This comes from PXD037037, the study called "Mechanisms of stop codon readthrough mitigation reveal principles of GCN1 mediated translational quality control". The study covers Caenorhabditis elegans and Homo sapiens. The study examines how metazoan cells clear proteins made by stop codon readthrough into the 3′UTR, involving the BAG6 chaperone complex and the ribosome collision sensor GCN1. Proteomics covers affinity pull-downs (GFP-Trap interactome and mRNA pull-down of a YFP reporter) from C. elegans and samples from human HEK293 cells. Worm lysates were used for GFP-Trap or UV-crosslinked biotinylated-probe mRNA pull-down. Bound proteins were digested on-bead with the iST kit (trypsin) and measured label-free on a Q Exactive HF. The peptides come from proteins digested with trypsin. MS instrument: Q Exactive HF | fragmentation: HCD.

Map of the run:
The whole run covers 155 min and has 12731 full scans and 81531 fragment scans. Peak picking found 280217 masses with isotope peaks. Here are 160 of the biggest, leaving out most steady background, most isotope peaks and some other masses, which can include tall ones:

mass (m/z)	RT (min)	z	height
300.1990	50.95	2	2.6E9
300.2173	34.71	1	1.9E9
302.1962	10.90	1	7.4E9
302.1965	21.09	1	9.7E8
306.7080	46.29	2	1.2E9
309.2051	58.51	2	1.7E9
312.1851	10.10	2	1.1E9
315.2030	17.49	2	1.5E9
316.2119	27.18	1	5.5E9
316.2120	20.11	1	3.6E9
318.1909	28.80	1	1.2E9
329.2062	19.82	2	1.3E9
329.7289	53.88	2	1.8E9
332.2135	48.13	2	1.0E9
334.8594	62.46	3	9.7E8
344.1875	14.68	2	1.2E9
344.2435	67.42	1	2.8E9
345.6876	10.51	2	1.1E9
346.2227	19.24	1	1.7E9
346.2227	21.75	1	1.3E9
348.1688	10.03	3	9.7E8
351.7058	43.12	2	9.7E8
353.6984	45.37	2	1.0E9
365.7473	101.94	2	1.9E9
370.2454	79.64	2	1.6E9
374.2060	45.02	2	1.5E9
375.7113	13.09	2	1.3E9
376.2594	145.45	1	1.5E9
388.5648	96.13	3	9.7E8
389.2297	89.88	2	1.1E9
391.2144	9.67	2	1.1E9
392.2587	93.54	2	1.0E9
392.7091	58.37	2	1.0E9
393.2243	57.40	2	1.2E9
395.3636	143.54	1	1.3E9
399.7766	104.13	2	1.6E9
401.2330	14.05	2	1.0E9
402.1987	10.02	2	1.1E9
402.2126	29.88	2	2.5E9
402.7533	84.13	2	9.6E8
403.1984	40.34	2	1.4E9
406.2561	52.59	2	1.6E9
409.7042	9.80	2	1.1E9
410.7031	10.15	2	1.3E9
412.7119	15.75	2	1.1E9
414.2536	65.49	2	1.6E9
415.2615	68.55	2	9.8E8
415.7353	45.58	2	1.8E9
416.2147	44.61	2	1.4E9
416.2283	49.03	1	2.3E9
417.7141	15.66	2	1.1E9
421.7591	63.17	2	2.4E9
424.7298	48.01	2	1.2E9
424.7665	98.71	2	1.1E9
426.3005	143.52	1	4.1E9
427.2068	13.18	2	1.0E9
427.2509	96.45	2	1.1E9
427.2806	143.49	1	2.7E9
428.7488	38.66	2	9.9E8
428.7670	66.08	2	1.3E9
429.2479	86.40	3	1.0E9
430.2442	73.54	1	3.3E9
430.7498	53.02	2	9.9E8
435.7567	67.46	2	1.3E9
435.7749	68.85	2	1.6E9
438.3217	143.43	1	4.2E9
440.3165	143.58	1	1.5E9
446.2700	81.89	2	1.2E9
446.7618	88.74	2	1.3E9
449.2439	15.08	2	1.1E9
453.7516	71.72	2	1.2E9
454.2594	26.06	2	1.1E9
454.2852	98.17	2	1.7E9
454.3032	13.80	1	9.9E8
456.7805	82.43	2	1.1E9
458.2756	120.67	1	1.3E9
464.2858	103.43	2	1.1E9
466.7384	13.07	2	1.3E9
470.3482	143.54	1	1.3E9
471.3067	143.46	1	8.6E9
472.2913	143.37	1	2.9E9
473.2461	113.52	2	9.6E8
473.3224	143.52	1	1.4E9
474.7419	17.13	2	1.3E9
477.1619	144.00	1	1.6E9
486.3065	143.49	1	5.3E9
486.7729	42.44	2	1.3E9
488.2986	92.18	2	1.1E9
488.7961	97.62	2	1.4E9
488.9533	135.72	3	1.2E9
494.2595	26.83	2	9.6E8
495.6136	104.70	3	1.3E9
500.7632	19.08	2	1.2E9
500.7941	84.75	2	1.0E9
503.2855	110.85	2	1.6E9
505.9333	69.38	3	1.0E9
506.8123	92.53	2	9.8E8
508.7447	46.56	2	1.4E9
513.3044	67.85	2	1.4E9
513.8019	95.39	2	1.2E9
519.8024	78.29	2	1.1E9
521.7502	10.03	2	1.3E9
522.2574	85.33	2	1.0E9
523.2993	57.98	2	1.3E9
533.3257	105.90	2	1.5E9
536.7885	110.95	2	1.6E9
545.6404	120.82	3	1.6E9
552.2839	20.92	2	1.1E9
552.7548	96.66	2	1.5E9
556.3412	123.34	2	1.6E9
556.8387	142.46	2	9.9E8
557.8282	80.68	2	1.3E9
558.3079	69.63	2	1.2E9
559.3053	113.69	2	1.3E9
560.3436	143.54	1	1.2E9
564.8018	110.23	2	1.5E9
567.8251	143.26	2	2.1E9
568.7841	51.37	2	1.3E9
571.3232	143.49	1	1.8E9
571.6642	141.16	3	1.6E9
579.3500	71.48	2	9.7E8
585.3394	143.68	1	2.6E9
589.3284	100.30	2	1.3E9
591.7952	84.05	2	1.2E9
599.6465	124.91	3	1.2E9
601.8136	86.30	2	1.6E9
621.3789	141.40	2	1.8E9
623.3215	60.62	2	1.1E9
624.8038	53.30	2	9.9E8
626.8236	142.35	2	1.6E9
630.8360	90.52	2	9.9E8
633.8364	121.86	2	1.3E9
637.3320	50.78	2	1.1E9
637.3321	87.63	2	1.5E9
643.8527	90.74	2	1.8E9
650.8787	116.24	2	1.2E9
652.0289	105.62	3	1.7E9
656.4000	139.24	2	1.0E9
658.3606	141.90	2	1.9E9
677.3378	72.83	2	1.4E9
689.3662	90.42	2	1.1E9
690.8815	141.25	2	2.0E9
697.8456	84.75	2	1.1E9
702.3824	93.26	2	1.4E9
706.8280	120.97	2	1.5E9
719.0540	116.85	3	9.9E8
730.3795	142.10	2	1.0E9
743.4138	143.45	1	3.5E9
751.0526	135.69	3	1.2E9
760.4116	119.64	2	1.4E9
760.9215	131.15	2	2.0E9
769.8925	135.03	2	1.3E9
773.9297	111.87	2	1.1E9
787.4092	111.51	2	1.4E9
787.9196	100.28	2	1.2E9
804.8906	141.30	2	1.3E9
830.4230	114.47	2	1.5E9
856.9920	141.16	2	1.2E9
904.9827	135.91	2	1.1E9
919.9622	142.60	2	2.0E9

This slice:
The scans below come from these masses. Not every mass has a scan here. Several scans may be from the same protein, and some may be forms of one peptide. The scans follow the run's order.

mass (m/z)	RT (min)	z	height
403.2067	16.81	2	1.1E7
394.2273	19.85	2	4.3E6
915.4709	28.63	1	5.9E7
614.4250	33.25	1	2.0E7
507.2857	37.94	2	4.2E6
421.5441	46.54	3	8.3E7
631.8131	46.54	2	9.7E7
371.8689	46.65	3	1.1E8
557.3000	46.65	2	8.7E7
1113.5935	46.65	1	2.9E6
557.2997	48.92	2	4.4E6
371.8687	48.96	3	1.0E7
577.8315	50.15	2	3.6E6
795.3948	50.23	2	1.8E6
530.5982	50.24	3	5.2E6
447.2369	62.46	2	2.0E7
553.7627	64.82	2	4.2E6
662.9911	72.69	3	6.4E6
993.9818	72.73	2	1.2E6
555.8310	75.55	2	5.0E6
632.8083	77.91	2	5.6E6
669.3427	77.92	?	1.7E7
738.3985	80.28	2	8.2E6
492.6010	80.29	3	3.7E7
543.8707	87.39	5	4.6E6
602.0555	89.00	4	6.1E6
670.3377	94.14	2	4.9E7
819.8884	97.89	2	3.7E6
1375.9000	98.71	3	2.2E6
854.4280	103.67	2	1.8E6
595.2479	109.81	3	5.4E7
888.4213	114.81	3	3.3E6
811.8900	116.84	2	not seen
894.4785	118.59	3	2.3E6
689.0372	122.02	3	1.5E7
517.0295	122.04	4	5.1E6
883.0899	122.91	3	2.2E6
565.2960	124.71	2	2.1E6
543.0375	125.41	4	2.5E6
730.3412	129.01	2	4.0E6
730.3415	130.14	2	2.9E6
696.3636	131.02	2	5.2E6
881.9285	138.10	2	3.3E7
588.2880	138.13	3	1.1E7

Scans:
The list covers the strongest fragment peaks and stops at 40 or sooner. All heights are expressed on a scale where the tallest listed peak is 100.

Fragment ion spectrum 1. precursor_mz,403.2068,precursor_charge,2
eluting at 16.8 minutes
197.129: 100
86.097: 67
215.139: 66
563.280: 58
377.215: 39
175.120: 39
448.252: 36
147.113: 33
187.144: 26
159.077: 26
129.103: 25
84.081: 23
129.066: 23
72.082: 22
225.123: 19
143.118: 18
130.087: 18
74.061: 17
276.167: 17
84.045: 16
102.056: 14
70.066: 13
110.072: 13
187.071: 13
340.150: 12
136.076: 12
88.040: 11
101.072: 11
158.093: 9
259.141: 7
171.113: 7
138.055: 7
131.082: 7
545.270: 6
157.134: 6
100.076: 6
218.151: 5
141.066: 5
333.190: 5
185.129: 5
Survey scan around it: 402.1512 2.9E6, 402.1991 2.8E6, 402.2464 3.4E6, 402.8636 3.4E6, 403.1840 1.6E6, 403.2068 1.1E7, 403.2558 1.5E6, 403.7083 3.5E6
Possible identities: {"EIDATTR": "very high, 99%"}
Labelled peaks: 74.061 imm T | 84.045 imm E-H2O | 86.097 imm L/I | 88.040 imm D | 102.056 a1 | 158.093 y1-NH3 | 159.077 internal DA-CO | 175.120 y1 | 187.071 internal DA | 215.139 a2 | 225.123 b2-H2O | 259.141 y2-NH3 | 276.167 y2 | 340.150 b3-H2O | 377.215 y3 | 448.252 y4 | 545.270 y5-H2O | 563.280 y5

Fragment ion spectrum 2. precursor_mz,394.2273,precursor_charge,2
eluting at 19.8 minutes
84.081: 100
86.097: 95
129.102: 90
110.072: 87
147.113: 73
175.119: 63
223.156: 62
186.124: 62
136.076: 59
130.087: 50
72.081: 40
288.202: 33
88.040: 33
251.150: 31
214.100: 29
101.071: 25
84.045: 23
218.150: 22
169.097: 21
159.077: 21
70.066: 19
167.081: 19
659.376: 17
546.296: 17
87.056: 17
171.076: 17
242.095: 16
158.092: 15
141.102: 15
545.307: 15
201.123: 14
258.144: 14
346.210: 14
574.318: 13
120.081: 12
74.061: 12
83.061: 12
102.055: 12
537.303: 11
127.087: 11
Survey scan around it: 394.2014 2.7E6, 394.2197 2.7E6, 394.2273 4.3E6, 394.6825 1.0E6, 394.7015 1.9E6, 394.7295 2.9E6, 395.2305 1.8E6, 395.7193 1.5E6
Possible identities: {"HIFTAAK": "high, 90%"}
Labelled peaks: 74.061 imm T | 84.081 imm K-NH3 | 86.097 imm L/I | 110.072 imm H | 120.081 imm F | 129.102 y1-H2O | 130.087 y1-NH3 | 147.113 y1 | 201.123 y2-NH3 | 218.150 y2 | 223.156 a2 | 251.150 b2 | 537.303 y5

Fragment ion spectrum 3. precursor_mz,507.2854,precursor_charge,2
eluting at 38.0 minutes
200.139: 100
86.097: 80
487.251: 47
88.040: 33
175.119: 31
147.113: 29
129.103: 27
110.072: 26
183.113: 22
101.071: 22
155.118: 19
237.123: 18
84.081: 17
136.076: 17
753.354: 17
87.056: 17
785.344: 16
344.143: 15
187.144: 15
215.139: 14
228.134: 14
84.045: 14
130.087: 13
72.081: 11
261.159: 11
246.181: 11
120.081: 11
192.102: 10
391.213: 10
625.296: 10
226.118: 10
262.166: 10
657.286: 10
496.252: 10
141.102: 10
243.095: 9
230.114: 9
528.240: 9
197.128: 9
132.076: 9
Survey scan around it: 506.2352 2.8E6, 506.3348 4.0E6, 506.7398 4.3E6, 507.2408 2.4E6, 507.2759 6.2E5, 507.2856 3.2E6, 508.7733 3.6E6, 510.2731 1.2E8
Possible identities: {"LTQAIPQDK": "high, 90%"}
Labelled peaks: 84.045 imm Q-NH3 | 84.081 imm K-NH3 | 86.097 imm L/I | 88.040 imm D | 101.071 imm Q | 129.103 y1-H2O | 130.087 y1-NH3 | 147.113 y1 | 187.144 a2 | 197.128 b2-H2O | 215.139 b2 | 391.213 y7-H2O(2+) | 487.251 y4

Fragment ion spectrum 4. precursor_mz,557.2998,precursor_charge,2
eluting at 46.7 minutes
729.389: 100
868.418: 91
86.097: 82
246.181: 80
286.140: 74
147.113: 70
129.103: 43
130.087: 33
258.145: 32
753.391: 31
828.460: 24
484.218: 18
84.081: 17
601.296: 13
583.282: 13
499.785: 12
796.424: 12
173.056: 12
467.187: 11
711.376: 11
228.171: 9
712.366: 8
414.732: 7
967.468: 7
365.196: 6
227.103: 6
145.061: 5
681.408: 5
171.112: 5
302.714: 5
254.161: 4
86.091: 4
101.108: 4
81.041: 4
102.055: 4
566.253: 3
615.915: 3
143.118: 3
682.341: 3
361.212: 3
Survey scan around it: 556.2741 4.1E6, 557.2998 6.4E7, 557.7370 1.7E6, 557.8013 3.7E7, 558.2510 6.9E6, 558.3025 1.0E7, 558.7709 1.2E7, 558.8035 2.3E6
Possible identities: {"DGLVPRDDVK": "very high, 99%"}
Labelled peaks: 84.081 imm K-NH3 | 86.097 imm L/I | 101.108 imm K | 129.103 y1-H2O | 130.087 y1-NH3 | 143.118 internal GL-CO | 145.061 a2 | 147.113 y1 | 171.112 internal GL | 173.056 b2 | 228.171 y2-H2O | 246.181 y2 | 254.161 internal PR | 258.145 a3 | 286.140 b3 | 361.212 y3 | 365.196 y6(2+) | 414.732 y7(2+) | 484.218 internal PRDD | 499.785 y9(2+) | 583.282 internal PRDDV | 711.376 y6-H2O | 712.366 y6-NH3 | 729.389 y6 | 753.391 b7 | 828.460 y7 | 868.418 b8

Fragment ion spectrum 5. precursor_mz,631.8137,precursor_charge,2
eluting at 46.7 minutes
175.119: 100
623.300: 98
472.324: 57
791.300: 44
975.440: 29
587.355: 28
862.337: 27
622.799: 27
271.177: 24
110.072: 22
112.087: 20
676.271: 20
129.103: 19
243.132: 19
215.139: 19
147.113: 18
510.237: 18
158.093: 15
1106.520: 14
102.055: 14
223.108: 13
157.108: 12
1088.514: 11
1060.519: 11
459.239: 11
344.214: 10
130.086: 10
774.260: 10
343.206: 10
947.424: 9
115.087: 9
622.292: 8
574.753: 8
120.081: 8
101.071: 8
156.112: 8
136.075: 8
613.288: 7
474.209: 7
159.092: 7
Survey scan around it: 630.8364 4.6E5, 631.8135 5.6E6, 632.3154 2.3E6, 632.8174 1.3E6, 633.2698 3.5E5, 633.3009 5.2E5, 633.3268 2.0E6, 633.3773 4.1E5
Possible identities: {"RMGESDDAILR": "very high, 99%"}
Labelled peaks: 102.055 imm E | 112.087 imm R-NH3 | 157.108 y1-H2O | 158.093 y1-NH3 | 175.119 y1 | 271.177 y2-NH3 | 472.324 y4 | 474.209 b4 | 587.355 y5 | 622.799 p-H2O(2+) | 623.300 p-NH3(2+) | 676.271 b6 | 791.300 b7 | 862.337 b8 | 1088.514 b10 | 1106.520 y10

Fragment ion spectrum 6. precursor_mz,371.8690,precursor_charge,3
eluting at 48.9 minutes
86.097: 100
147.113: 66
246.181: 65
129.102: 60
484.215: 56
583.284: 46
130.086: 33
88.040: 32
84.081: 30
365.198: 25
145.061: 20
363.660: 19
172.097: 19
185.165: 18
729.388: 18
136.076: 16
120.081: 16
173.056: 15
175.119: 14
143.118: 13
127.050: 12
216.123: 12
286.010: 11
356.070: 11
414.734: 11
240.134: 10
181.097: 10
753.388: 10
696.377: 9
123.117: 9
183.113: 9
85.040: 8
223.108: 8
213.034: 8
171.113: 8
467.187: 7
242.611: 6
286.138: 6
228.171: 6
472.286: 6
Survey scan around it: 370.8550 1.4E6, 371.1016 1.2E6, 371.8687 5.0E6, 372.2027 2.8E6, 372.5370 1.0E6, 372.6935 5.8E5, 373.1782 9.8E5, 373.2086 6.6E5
The same neutral mass as scan 4, in a different charge state, but 2 min later. Recurring here: that scan's b2, b3, b7, y1, y2, y6, y6(2+) and y7(2+).
Possible identities: {"DGLVPRDDVK": "very high, 99%"}
Labelled peaks: 84.081 imm K-NH3 | 86.097 imm L/I | 88.040 a1 | 129.102 y1-H2O | 130.086 y1-NH3 | 143.118 internal GL-CO | 145.061 a2 | 147.113 y1 | 171.113 internal GL | 173.056 b2 | 228.171 y2-H2O | 246.181 y2 | 286.138 b3 | 365.198 y6(2+) | 414.734 y7(2+) | 484.215 internal PRDD | 583.284 internal PRDDV | 729.388 y6 | 753.388 b7

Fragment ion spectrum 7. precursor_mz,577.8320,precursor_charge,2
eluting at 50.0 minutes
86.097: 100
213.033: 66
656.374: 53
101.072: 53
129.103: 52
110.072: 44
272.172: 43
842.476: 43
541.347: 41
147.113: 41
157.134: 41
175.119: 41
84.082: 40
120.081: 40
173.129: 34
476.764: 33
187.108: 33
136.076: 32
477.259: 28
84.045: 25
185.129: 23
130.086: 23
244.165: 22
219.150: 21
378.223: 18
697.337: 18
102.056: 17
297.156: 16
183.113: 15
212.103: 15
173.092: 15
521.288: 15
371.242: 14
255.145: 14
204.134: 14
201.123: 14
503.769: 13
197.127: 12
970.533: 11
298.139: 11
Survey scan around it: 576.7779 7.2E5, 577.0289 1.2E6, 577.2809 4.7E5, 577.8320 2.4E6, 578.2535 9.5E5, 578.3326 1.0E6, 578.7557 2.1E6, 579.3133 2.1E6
Possible identities: {"LAQK(cm)DGLVPR": "moderate, 75%"}
Labelled peaks: 84.045 imm Q-NH3 | 86.097 imm L/I | 101.072 imm Q | 157.134 a2 | 175.119 y1 | 185.129 b2 | 197.127 internal VP | 255.145 y2-NH3 | 272.172 y2 | 371.242 y3 | 476.764 y8-H2O(2+) | 477.259 y8-NH3(2+) | 521.288 y9(2+) | 541.347 y5 | 656.374 y6 | 842.476 y7 | 970.533 y8

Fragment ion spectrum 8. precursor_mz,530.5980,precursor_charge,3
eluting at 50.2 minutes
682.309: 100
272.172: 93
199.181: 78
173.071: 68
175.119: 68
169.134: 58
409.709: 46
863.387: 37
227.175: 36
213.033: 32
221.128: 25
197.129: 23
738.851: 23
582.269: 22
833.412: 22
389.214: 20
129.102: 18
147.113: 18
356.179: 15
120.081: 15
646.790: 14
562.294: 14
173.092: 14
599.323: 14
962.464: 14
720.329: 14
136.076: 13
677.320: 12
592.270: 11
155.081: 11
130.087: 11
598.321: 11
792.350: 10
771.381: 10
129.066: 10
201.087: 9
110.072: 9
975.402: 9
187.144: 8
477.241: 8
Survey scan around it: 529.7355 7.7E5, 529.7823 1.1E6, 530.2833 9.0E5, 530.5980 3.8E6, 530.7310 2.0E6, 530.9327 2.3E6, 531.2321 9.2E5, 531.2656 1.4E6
Possible identities: {"LLAETEDARSDVDR": "very high, 99%"}
Labelled peaks: 175.119 y1 | 199.181 a2 | 227.175 b2 | 389.214 y3 | 409.709 y7(2+) | 582.269 y10(2+) | 646.790 y11(2+) | 682.309 y12(2+) | 738.851 y13(2+)

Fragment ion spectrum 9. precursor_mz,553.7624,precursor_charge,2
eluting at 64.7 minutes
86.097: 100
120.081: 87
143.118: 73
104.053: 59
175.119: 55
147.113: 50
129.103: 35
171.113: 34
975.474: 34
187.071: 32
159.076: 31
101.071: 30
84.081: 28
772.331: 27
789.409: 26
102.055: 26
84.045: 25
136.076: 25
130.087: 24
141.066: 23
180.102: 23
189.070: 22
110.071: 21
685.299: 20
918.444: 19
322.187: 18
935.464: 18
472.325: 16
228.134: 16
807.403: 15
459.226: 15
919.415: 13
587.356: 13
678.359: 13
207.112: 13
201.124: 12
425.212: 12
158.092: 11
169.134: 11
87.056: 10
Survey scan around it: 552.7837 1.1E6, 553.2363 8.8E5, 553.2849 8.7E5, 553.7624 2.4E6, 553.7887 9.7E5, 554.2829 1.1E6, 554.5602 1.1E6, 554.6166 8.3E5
Compared with scan 5, this peptide measures about 156.10 Da lighter. Recurring here: scan 5's y1, y4 and y5.
Possible identities: {"MGESDDAILR": "very high, 99%"}
Labelled peaks: 84.045 imm E-H2O | 86.097 imm L/I | 102.055 imm E | 104.053 imm M | 158.092 y1-NH3 | 175.119 y1 | 189.070 b2 | 472.325 y4 | 587.356 y5 | 789.409 y7 | 918.444 y8 | 975.474 y9

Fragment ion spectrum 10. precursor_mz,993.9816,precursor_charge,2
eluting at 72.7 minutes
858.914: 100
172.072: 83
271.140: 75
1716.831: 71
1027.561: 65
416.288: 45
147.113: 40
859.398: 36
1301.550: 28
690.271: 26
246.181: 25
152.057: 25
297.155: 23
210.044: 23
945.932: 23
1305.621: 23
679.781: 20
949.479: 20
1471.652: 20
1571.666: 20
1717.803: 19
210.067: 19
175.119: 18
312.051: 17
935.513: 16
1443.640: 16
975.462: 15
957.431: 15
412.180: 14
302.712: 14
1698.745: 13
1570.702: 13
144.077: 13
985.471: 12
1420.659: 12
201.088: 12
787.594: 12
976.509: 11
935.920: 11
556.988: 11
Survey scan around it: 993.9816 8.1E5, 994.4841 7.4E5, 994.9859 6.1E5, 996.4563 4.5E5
Possible identities: {"NGVPAQDYDGPRDADGIVK": "high, 90%"}
Labelled peaks: 144.077 a2 | 147.113 y1 | 172.072 b2 | 246.181 y2 | 271.140 b3 | 297.155 internal PAQ | 412.180 internal PAQD | 416.288 y4 | 690.271 internal PAQDYD | 858.914 y16(2+) | 985.471 p-NH3(2+) | 1027.561 y10 | 1305.621 y12 | 1420.659 y13 | 1571.666 b15 | 1716.831 y16

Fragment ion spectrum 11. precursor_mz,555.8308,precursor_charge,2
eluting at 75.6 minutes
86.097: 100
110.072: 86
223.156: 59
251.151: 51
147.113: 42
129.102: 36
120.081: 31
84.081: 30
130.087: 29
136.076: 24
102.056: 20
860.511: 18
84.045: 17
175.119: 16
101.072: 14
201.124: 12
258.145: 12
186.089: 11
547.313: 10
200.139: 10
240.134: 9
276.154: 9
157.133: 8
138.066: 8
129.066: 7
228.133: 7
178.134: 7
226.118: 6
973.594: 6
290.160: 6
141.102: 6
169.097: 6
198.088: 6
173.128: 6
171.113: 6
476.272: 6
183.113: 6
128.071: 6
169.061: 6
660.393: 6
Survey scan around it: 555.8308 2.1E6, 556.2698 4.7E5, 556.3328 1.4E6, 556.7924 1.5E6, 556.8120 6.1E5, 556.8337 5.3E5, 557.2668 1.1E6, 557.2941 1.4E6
Possible identities: {"HLTVIASLEK": "very high, 99%"}
Labelled peaks: 84.045 imm E-H2O | 84.081 imm K-NH3 | 86.097 imm L/I | 102.056 imm E | 110.072 imm H | 129.102 y1-H2O | 130.087 y1-NH3 | 147.113 y1 | 173.128 internal TV-CO | 183.113 internal TV-H2O | 201.124 internal TV | 223.156 a2 | 251.151 b2 | 258.145 y2-H2O | 276.154 y2 | 476.272 y4 | 547.313 y5 | 660.393 y6 | 860.511 y8 | 973.594 y9

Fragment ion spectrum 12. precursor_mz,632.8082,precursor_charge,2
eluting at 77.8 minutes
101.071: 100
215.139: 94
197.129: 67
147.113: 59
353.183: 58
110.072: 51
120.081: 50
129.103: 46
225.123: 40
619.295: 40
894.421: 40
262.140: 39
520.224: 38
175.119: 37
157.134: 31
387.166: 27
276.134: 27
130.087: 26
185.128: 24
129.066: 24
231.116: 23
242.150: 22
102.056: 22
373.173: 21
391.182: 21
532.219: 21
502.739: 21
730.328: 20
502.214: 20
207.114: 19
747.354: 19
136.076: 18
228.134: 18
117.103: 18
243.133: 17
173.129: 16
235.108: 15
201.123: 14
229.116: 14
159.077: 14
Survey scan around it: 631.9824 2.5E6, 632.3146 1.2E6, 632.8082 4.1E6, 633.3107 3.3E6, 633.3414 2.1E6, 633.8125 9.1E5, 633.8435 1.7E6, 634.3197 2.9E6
Possible identities: {"ELQFQVEEDK": "very high, 99%"}
Labelled peaks: 101.071 imm Q | 102.056 a1 | 120.081 imm F | 129.103 y1-H2O | 130.087 y1-NH3 | 147.113 y1 | 215.139 a2 | 225.123 b2-H2O | 228.134 internal QV | 242.150 internal LQ | 243.133 b2 | 262.140 y2 | 276.134 internal QF | 353.183 b3-H2O | 373.173 y3-H2O | 391.182 y3 | 502.214 y4-H2O | 502.739 y8-H2O(2+) | 520.224 y4 | 619.295 y5 | 730.328 y6-NH3 | 747.354 y6 | 894.421 y7

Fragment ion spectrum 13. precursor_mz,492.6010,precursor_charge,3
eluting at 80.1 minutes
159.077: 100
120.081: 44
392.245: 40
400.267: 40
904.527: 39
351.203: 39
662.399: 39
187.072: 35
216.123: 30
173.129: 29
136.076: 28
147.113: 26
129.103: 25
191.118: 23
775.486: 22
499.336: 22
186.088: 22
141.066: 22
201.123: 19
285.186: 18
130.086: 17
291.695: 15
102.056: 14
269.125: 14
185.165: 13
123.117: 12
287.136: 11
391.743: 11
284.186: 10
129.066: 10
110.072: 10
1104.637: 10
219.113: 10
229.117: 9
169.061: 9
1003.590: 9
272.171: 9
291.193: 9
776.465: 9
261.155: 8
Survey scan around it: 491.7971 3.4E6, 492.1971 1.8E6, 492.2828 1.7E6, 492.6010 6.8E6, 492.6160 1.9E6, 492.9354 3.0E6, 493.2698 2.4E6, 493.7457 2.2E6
Possible identities: {"DAGQTVELYVPRK": "very high, 99%"}
Labelled peaks: 102.056 imm E | 129.066 internal AG | 129.103 y1-H2O | 130.086 y1-NH3 | 136.076 imm Y | 147.113 y1 | 159.077 a2 | 169.061 b2-H2O | 173.129 internal TV-CO | 186.088 internal GQ | 187.072 b2 | 201.123 internal TV | 229.117 internal VE | 269.125 internal GQT-H2O | 287.136 internal GQT | 400.267 y3 | 499.336 y4 | 662.399 y5 | 775.486 y6 | 904.527 y7 | 1003.590 y8 | 1104.637 y9

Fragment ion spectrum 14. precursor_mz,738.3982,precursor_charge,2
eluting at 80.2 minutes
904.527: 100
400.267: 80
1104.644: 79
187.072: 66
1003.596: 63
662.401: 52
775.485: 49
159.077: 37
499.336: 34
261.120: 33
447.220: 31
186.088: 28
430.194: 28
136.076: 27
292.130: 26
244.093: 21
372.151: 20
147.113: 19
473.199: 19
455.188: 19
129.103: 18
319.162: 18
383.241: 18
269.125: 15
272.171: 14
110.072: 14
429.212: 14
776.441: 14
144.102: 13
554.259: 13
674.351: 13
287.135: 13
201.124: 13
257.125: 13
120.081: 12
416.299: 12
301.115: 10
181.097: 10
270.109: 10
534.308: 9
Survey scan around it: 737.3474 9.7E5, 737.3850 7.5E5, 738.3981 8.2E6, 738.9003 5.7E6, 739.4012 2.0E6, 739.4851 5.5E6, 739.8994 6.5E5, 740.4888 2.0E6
The same neutral mass as scan 13, at another charge and at about the same time. Shared peaks include scan 13's y1, y3, y4, y5, y6, y7, y8 and y9.
Possible identities: {"DAGQTVELYVPRK": "very high, 99%"}
Labelled peaks: 129.103 y1-H2O | 136.076 imm Y | 147.113 y1 | 159.077 a2 | 186.088 internal GQ | 187.072 b2 | 201.124 internal TV | 244.093 b3 | 257.125 internal AGQ | 269.125 internal GQT-H2O | 287.135 internal GQT | 372.151 b4 | 383.241 y3-NH3 | 400.267 y3 | 455.188 b5-H2O | 473.199 b5 | 499.336 y4 | 554.259 b6-H2O | 662.401 y5 | 775.485 y6 | 904.527 y7 | 1003.596 y8 | 1104.644 y9

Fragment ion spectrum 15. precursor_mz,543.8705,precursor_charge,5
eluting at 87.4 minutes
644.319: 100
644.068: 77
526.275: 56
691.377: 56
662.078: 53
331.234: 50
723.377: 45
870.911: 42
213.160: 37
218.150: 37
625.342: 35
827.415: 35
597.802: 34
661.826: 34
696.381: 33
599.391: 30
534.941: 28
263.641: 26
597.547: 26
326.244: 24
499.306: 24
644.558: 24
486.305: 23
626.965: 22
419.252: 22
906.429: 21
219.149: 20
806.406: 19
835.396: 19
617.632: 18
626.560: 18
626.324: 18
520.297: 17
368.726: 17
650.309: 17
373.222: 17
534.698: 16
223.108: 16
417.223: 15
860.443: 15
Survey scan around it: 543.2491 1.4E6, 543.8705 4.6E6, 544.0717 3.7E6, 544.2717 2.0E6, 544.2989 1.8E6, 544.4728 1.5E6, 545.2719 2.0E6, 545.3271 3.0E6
Possible identities: {"AAADADRLAEEVRQEQEHAVHVDR": "low, 60%"}
Labelled peaks: 263.641 y4(2+) | 417.223 y7(2+) | 526.275 y4 | 534.941 y13(3+) | 625.342 y5 | 696.381 y6

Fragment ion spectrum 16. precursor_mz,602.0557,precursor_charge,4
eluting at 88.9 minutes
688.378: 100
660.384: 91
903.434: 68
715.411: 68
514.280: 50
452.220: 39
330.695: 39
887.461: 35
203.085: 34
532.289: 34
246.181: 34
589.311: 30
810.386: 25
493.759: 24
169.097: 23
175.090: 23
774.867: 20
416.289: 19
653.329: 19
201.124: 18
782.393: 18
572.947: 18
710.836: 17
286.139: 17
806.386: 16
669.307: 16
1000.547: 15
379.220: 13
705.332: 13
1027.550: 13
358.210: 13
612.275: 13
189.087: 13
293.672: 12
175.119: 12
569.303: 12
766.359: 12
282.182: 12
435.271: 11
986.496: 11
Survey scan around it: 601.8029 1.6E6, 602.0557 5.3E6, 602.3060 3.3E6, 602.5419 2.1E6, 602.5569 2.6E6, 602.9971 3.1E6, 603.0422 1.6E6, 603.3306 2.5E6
Possible identities: {"IFRN(deam)GVPAQDYDGPRDADGIVK with an M+1 precursor": "high, 90%"}
Labelled peaks: 246.181 y2 | 286.139 internal DGI | 416.289 y4 | 514.280 y10(2+) | 532.289 b4 | 572.947 y16(3+) | 589.311 b5 | 612.275 internal PRDADG | 653.329 y12(2+) | 660.384 a6 | 688.378 b6 | 710.836 y13(2+) | 766.359 b14(2+) | 774.867 y14(2+) | 810.386 y15(2+) | 1027.550 y10

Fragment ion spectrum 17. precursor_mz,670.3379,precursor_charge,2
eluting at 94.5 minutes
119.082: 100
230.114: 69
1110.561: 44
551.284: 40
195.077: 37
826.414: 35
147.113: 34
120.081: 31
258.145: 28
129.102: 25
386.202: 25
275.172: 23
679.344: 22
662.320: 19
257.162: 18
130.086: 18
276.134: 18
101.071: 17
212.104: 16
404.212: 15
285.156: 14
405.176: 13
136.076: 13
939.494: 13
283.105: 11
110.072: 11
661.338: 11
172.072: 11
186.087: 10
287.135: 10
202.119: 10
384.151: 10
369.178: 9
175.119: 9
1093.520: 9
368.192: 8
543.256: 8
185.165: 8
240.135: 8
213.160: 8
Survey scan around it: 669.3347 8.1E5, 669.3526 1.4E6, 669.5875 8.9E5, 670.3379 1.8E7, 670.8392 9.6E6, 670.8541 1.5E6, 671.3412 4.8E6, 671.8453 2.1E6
Possible identities: {"TQGNLFQFEQK": "very high, 99%"}
Labelled peaks: 101.071 imm Q | 120.081 imm F | 129.102 y1-H2O | 130.086 y1-NH3 | 147.113 y1 | 172.072 internal GN | 186.087 internal QG | 202.119 a2 | 212.104 b2-H2O | 230.114 b2 | 257.162 y2-H2O | 258.145 y2-NH3 | 275.172 y2 | 276.134 internal FQ | 285.156 internal GNL | 287.135 b3 | 384.151 b4-NH3 | 386.202 y3-H2O | 404.212 y3 | 405.176 internal QFE | 551.284 y4 | 661.338 b6 | 662.320 y5-NH3 | 679.344 y5 | 826.414 y6 | 939.494 y7 | 1110.561 y9

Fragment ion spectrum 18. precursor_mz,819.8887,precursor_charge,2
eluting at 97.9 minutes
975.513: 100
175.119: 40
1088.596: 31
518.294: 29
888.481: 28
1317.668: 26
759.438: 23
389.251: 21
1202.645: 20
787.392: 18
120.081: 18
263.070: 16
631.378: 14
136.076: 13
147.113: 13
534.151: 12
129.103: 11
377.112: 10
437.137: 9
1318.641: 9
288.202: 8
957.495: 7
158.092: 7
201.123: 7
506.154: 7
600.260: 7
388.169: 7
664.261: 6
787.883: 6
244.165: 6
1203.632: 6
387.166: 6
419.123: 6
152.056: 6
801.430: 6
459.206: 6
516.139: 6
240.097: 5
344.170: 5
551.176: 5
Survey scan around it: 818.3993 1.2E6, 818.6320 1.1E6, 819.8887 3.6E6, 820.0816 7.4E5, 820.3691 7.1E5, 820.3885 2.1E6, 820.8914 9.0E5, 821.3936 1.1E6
Possible identities: {"SSM(ox)DNLSEQIETLR": "very high, 99%"}
Labelled peaks: 158.092 y1-NH3 | 175.119 y1 | 201.123 internal LS | 263.070 internal M(ox)D | 288.202 y2 | 377.112 internal M(ox)DN | 389.251 y3 | 419.123 b4-H2O | 437.137 b4 | 518.294 y4 | 534.151 b5-NH3 | 551.176 b5 | 600.260 b6-CH4SO | 631.378 y5 | 664.261 b6 | 759.438 y6 | 787.883 p-CH4SO(2+) | 888.481 y7 | 957.495 y8-H2O | 975.513 y8 | 1088.596 y9 | 1202.645 y10 | 1317.668 y11

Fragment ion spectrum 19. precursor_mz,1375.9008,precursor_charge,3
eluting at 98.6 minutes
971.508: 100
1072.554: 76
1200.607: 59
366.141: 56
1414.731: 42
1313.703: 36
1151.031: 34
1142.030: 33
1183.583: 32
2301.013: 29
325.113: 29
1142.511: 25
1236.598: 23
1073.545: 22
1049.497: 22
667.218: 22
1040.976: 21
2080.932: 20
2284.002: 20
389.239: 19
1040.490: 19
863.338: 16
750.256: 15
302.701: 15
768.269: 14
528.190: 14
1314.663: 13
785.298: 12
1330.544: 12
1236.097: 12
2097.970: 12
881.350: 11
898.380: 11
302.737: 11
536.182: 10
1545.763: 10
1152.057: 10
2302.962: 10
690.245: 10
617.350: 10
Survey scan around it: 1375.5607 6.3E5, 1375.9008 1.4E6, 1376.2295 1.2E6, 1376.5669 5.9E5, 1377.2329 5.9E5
Possible identities: none found

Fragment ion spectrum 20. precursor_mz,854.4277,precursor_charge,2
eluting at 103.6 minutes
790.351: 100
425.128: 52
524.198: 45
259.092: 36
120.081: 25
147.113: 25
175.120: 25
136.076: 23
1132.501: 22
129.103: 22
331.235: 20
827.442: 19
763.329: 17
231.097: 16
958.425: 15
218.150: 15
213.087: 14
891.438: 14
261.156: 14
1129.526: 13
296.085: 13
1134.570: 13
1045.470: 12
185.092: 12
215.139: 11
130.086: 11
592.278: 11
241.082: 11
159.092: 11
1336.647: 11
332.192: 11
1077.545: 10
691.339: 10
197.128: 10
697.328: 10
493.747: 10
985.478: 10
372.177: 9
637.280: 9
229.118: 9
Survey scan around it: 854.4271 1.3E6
Possible identities: unassigned

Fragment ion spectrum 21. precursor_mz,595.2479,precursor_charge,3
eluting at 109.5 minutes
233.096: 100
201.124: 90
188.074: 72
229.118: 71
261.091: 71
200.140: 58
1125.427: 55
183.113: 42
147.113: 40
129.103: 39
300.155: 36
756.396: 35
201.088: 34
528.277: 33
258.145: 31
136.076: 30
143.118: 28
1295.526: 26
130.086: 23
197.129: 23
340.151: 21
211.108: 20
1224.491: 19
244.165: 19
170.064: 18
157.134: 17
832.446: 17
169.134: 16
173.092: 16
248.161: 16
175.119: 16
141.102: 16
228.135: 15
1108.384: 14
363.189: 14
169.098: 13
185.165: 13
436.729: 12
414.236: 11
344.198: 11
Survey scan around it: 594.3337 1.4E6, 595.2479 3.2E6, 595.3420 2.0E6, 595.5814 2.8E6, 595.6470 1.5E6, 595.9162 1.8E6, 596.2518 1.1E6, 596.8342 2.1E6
Possible identities: unknown

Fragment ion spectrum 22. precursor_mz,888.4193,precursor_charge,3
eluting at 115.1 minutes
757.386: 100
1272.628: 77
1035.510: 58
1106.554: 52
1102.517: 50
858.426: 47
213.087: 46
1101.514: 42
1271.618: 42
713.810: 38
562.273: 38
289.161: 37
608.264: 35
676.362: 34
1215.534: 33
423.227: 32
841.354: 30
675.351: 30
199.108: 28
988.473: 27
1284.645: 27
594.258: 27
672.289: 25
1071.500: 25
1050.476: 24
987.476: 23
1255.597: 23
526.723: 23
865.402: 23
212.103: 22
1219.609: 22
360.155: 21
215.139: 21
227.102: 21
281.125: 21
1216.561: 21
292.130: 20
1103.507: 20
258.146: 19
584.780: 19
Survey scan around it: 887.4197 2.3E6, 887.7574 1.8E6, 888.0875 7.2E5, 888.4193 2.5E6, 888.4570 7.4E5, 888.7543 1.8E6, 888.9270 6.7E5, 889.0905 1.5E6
Possible identities: {"PTM(ox)AATHDPNYQTLAGLNDNVFEK": "high, 90%"}
Labelled peaks: 199.108 b2 | 258.146 y2-H2O | 423.227 y3 | 526.723 b10(2+) | 608.264 b11(2+) | 672.289 b12(2+) | 713.810 b13-H2O(2+) | 841.354 b8 | 865.402 y7 | 1035.510 y9 | 1071.500 b20(2+) | 1106.554 y10 | 1219.609 y11

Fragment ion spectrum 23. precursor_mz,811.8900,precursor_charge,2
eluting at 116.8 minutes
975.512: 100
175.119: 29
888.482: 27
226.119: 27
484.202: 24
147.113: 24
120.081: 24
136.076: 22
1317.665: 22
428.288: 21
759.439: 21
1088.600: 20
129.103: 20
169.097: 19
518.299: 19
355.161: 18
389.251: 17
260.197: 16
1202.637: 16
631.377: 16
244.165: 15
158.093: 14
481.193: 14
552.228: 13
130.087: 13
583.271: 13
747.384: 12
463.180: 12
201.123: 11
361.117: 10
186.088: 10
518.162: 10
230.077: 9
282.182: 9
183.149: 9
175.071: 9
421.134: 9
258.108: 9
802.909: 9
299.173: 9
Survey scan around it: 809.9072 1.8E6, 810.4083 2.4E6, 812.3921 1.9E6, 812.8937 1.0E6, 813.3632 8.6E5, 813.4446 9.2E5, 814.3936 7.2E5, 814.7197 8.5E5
Against scan 18, this peptide measures about 16.00 Da lighter. Recurring here: scan 18's y4, y5, y6, y7, y8, y9, y10 and y11.
Possible identities: {"SSMDNLSEQIETLR": "very high, 99%"}
Labelled peaks: 158.093 y1-NH3 | 175.071 b2 | 175.119 y1 | 201.123 internal LS | 230.077 internal DN | 258.108 internal EQ | 361.117 internal MDN | 389.251 y3 | 518.299 y4 | 631.377 y5 | 759.439 y6 | 888.482 y7 | 975.512 y8 | 1088.600 y9 | 1202.637 y10 | 1317.665 y11

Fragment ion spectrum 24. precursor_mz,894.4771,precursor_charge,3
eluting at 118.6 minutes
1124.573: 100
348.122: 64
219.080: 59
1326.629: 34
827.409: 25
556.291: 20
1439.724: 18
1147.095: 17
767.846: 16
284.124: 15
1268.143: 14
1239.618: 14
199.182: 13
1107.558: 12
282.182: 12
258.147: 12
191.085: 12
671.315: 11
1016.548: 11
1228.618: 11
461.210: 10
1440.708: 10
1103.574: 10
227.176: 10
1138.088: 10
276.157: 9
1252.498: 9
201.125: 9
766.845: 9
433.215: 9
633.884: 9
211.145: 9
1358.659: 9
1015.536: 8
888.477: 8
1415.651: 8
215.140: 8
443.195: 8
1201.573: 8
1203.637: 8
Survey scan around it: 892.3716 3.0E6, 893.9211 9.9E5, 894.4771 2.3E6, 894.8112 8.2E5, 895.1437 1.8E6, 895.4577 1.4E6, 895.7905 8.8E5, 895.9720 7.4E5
Possible identities: {"LLAETEDARSDVDRHLTVIASLEK": "high, 90%"}
Labelled peaks: 199.182 a2 | 227.176 b2 | 258.147 y2-H2O | 276.157 y2 | 633.884 y11(2+) | 888.477 p-H2O(3+) | 1103.574 b20(2+) | 1138.088 b21-H2O(2+) | 1147.095 b21(2+) | 1201.573 b11 | 1203.637 b22(2+) | 1268.143 b23(2+) | 1415.651 b13

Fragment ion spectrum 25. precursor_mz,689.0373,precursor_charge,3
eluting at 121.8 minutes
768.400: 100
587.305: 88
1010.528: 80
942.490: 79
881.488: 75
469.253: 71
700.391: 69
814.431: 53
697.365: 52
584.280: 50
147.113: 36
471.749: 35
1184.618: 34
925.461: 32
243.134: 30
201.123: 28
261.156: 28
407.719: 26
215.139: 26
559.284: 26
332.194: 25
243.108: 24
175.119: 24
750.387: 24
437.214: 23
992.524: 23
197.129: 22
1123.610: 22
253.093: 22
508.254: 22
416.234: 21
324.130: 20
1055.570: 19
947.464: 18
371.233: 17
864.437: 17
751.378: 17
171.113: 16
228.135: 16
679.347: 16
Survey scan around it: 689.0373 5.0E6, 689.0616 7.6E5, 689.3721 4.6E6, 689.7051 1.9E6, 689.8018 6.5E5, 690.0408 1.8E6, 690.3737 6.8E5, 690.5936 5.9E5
Possible identities: {"KLETDINQLEIALDHANK": "very high, 99%"}
Labelled peaks: 147.113 y1 | 215.139 internal LE-CO | 228.135 internal IN | 243.108 internal NQ | 243.134 internal LE | 253.093 internal DH | 261.156 y2 | 324.130 internal DHA | 332.194 y3 | 371.233 b3 | 407.719 b7(2+) | 437.214 internal ALDH | 469.253 y4 | 471.749 b8(2+) | 584.280 y5 | 587.305 b5 | 679.347 y6-H2O | 697.365 y6 | 700.391 b6 | 750.387 y7-H2O | 751.378 y7-NH3 | 768.400 y7 | 814.431 b7 | 881.488 y8 | 925.461 b8-NH3 | 942.490 b8 | 992.524 y9-H2O | 1010.528 y9 | 1055.570 b9 | 1123.610 y10 | 1184.618 b10

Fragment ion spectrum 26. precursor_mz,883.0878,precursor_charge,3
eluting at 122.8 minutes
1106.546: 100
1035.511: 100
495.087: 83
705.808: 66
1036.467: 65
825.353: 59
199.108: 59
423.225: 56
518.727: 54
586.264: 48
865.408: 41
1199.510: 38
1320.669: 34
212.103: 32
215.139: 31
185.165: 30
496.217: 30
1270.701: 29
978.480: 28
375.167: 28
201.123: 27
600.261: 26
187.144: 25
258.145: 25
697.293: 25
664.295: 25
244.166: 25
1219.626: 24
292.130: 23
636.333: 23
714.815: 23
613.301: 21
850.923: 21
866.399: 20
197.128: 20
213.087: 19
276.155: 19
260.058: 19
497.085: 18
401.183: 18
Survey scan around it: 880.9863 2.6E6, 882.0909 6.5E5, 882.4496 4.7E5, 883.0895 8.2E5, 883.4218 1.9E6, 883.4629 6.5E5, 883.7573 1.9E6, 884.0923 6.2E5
Relative to scan 22, the neutral mass is about 15.99 Da lighter. Shared peaks include scan 22's b2, y3, y7, y9, y10 and y11. Moved by the same mass, divided by the ion's charge: that scan's b8 to 825.353, b10(2+) to 518.727, b11(2+) to 600.261, b12(2+) to 664.295.
Possible identities: {"PTMAATHDPNYQTLAGLNDNVFEK": "high, 90%"}
Labelled peaks: 187.144 internal TL-CO | 197.128 internal TL-H2O | 199.108 b2 | 212.103 internal PN | 213.087 internal DP | 215.139 internal TL | 258.145 y2-H2O | 276.155 y2 | 292.130 internal YQ | 375.167 internal PNY | 401.183 b4 | 423.225 y3 | 518.727 b10(2+) | 600.261 b11(2+) | 636.333 y5 | 664.295 b12(2+) | 705.808 b13-H2O(2+) | 714.815 b13(2+) | 825.353 b8 | 865.408 y7 | 978.480 y8 | 1035.511 y9 | 1036.467 b10 | 1106.546 y10 | 1199.510 b11 | 1219.626 y11 | 1320.669 y12

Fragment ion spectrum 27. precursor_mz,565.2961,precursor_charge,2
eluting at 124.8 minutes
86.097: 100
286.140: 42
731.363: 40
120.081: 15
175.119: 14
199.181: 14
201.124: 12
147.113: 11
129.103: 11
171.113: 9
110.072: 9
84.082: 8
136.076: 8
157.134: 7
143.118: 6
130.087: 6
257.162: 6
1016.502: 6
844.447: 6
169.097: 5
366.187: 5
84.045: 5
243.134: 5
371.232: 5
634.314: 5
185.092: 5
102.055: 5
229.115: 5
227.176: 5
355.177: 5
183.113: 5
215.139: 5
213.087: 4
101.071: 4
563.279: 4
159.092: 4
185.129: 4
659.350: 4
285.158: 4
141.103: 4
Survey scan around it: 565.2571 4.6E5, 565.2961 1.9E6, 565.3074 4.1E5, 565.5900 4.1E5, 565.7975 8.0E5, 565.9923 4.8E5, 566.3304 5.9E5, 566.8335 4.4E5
Possible identities: {"LGDLPAWMAR": "very high, 99%"}
Labelled peaks: 86.097 imm L/I | 141.103 internal PA-CO | 143.118 a2 | 159.092 imm W | 169.097 internal PA | 171.113 b2 | 175.119 y1 | 286.140 b3 | 355.177 internal PAW | 366.187 y6(2+) | 563.279 y4 | 634.314 y5 | 731.363 y6 | 844.447 y7 | 1016.502 y9

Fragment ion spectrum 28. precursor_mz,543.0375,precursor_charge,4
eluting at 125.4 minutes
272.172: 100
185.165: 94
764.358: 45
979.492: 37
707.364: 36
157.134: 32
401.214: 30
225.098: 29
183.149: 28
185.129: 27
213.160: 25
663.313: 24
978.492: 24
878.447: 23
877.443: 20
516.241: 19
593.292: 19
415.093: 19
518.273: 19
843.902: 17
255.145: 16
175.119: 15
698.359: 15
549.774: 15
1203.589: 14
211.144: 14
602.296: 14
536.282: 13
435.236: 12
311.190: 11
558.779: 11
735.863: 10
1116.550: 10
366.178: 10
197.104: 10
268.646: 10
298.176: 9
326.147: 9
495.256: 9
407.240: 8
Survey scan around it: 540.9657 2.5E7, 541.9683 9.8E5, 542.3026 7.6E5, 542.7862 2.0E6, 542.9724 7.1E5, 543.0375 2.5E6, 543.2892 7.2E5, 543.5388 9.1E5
Possible identities: {"LAIALSESEDLAHRIEASDK with an M+1 precursor": "low, 60%"}
Labelled peaks: 157.134 a2 | 185.129 b2 | 401.214 y7-NH3(2+) | 735.863 y13(2+) | 843.902 y15(2+)

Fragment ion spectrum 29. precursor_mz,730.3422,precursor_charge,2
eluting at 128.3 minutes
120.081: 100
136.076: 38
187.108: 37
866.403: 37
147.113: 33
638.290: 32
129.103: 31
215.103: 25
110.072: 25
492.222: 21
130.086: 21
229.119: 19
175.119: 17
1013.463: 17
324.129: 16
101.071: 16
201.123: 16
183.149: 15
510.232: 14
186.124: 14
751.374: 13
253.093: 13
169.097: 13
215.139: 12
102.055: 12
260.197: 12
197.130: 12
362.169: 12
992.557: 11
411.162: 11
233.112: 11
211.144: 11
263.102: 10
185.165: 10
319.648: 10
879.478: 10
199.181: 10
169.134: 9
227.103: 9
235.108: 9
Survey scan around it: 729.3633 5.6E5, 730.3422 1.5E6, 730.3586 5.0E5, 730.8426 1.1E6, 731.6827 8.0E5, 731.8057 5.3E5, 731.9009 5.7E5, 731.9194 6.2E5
Possible identities: {"DHASVQIDFVDVD": "very high, 99%"}
Labelled peaks: 101.071 imm Q | 110.072 imm H | 120.081 imm F | 169.097 internal SV-H2O | 187.108 internal SV | 201.123 internal ID-CO | 215.103 y2-H2O | 229.119 internal ID | 233.112 y2 | 235.108 internal DF-CO | 253.093 b2 | 263.102 internal DF | 319.648 b6(2+) | 324.129 b3 | 362.169 internal DFV | 411.162 b4 | 492.222 b5-H2O | 510.232 b5 | 638.290 b6 | 751.374 b7 | 866.403 b8 | 1013.463 b9

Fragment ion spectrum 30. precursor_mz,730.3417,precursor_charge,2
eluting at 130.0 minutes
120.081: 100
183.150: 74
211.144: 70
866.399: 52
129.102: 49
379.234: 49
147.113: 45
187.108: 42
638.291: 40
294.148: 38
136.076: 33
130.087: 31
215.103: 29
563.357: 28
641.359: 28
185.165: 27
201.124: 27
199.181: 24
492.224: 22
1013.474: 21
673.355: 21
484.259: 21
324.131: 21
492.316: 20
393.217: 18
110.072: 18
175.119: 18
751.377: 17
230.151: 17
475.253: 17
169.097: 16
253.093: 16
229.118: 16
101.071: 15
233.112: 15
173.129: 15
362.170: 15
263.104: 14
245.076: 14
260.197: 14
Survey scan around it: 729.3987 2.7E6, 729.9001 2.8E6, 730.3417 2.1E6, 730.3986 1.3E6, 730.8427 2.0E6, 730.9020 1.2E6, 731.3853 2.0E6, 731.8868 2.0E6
Same precursor as scan 29, but 2 min later. Shared peaks include that scan's b2, b3, b6, b7, b8, b9 and y2.
Possible identities: {"DHASVQIDFVDVD": "very high, 99%"}
Labelled peaks: 101.071 imm Q | 110.072 imm H | 120.081 imm F | 215.103 y2-H2O | 233.112 y2 | 253.093 b2 | 324.131 b3 | 362.170 internal DFV | 475.253 internal IDFV | 492.224 b5-H2O | 638.291 b6 | 751.377 b7 | 866.399 b8 | 1013.474 b9

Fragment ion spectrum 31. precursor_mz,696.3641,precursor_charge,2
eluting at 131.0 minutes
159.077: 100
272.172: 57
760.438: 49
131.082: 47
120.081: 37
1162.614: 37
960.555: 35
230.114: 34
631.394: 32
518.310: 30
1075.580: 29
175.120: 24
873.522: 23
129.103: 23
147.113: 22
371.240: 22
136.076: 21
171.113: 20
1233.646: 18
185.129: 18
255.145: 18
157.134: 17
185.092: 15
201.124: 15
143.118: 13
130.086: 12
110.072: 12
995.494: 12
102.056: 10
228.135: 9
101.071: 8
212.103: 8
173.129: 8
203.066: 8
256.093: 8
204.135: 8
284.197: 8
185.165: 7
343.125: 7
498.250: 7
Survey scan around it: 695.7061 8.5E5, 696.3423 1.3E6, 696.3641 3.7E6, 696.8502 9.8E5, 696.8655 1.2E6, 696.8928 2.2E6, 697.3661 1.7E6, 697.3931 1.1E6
Possible identities: {"SAASDSIELFVPR": "very high, 99%"}
Labelled peaks: 102.056 imm E | 120.081 imm F | 131.082 a2 | 159.077 b2 | 173.129 internal SI-CO | 175.120 y1 | 201.124 internal SI | 203.066 internal SD | 212.103 b3-H2O | 230.114 b3 | 255.145 y2-NH3 | 272.172 y2 | 371.240 y3 | 518.310 y4 | 631.394 y5 | 760.438 y6 | 873.522 y7 | 960.555 y8 | 1075.580 y9 | 1162.614 y10 | 1233.646 y11

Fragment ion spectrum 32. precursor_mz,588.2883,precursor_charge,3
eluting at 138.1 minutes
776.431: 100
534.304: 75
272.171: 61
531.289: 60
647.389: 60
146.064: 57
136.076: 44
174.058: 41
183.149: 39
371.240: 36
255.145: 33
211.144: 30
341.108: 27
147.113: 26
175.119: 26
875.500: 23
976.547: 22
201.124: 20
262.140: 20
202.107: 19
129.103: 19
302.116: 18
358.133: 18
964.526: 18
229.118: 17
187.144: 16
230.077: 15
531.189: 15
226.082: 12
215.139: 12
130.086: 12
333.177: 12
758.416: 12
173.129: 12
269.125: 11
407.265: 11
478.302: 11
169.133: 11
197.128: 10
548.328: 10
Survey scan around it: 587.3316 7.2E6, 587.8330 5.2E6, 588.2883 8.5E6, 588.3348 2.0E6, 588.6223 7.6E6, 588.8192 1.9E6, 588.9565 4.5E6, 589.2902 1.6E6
Possible identities: {"(ac)-MQNDAGQTVELYVPR": "very high, 99%"}
Labelled peaks: 136.076 imm Y | 146.064 a1 | 169.133 internal VP-CO | 173.129 internal TV-CO | 174.058 b1 | 175.119 y1 | 197.128 internal VP | 201.124 internal TV | 229.118 internal VE | 230.077 internal ND | 255.145 y2-NH3 | 272.171 y2 | 302.116 b2 | 358.133 internal QND | 371.240 y3 | 531.189 b4 | 534.304 y4 | 647.389 y5 | 758.416 y6-H2O | 776.431 y6 | 875.500 y7 | 976.547 y8

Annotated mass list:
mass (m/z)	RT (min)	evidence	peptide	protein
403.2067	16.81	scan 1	EIDATTR	myo-1
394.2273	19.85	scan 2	HIFTAAK	dcaf-13
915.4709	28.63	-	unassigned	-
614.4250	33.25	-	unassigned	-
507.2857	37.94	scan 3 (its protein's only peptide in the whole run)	LTQAIPQDK	cdgs-1 (rests on one peptide)
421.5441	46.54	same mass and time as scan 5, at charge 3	RMGESDDAILR	rps-21
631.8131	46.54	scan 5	RMGESDDAILR	rps-21
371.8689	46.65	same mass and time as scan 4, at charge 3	DGLVPRDDVK	rps-21
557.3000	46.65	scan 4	DGLVPRDDVK	rps-21
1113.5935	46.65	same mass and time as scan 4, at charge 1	DGLVPRDDVK	rps-21
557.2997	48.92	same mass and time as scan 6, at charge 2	DGLVPRDDVK	rps-21
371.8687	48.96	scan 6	DGLVPRDDVK	rps-21
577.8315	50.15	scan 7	LAQK(cm)DGLVPR (uncertain)	rps-21, if the peptide is right
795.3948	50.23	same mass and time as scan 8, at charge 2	LLAETEDARSDVDR	myo-1
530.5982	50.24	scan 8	LLAETEDARSDVDR	myo-1
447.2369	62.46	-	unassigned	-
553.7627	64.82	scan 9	MGESDDAILR	rps-21
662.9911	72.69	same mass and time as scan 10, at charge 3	NGVPAQDYDGPRDADGIVK	pdi-3
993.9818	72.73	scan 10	NGVPAQDYDGPRDADGIVK	pdi-3
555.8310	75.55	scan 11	HLTVIASLEK	myo-1
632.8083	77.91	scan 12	ELQFQVEEDK	myo-1
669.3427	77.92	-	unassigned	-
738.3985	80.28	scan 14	DAGQTVELYVPRK	rps-21
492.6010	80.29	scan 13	DAGQTVELYVPRK	rps-21
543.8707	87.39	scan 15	AAADADRLAEEVRQEQEHAVHVDR (uncertain)	myo-1, if the peptide is right
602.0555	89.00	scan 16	IFRN(deam)GVPAQDYDGPRDADGIVK with an M+1 precursor	pdi-3
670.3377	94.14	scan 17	TQGNLFQFEQK	pdi-3
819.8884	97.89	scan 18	SSM(ox)DNLSEQIETLR	myo-1
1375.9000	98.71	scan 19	unassigned	-
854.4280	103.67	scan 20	unassigned	-
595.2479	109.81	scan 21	unassigned	-
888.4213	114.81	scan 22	PTM(ox)AATHDPNYQTLAGLNDNVFEK	-
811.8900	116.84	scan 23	SSMDNLSEQIETLR	myo-1
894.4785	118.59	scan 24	LLAETEDARSDVDRHLTVIASLEK	myo-1
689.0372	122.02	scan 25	KLETDINQLEIALDHANK	myo-1
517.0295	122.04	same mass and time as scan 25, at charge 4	KLETDINQLEIALDHANK	myo-1
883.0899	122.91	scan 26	PTMAATHDPNYQTLAGLNDNVFEK	-
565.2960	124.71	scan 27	LGDLPAWMAR	R53.4
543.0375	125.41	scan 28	LAIALSESEDLAHRIEASDK with an M+1 precursor (uncertain)	myo-1, if the peptide is right
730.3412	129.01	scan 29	DHASVQIDFVDVD	rps-21
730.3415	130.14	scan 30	DHASVQIDFVDVD	rps-21
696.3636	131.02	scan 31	SAASDSIELFVPR	abhd-3.1
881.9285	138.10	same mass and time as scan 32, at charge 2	(ac)-MQNDAGQTVELYVPR	rps-21
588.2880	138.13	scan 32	(ac)-MQNDAGQTVELYVPR	rps-21

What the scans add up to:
- Scans 1, 8, 11, 12, 18, 23, 24 and 25: 7 peptides of Myosin-1 (myo-1, P02567). These scans cover residues 1428-1451, 1473-1479, 1493-1506, 1624-1641 and 1856-1865 of its 1938 residues. Scans 15 and 28 may belong here too.
- Scans 4, 5, 6, 9, 13, 14, 29, 30 and 32: 6 peptides of Small ribosomal subunit protein eS21 (rps-21, P49197). These scans cover residues 1-16, 28-40, 62-72 and 77-86 of its 88 residues. Scan 7 may belong here too.
- Scans 10, 16 and 17: 3 peptides of Protein disulfide-isomerase (pdi-3, G5ED07). These scans cover residues 100-121 and 240-250 of its 488 residues.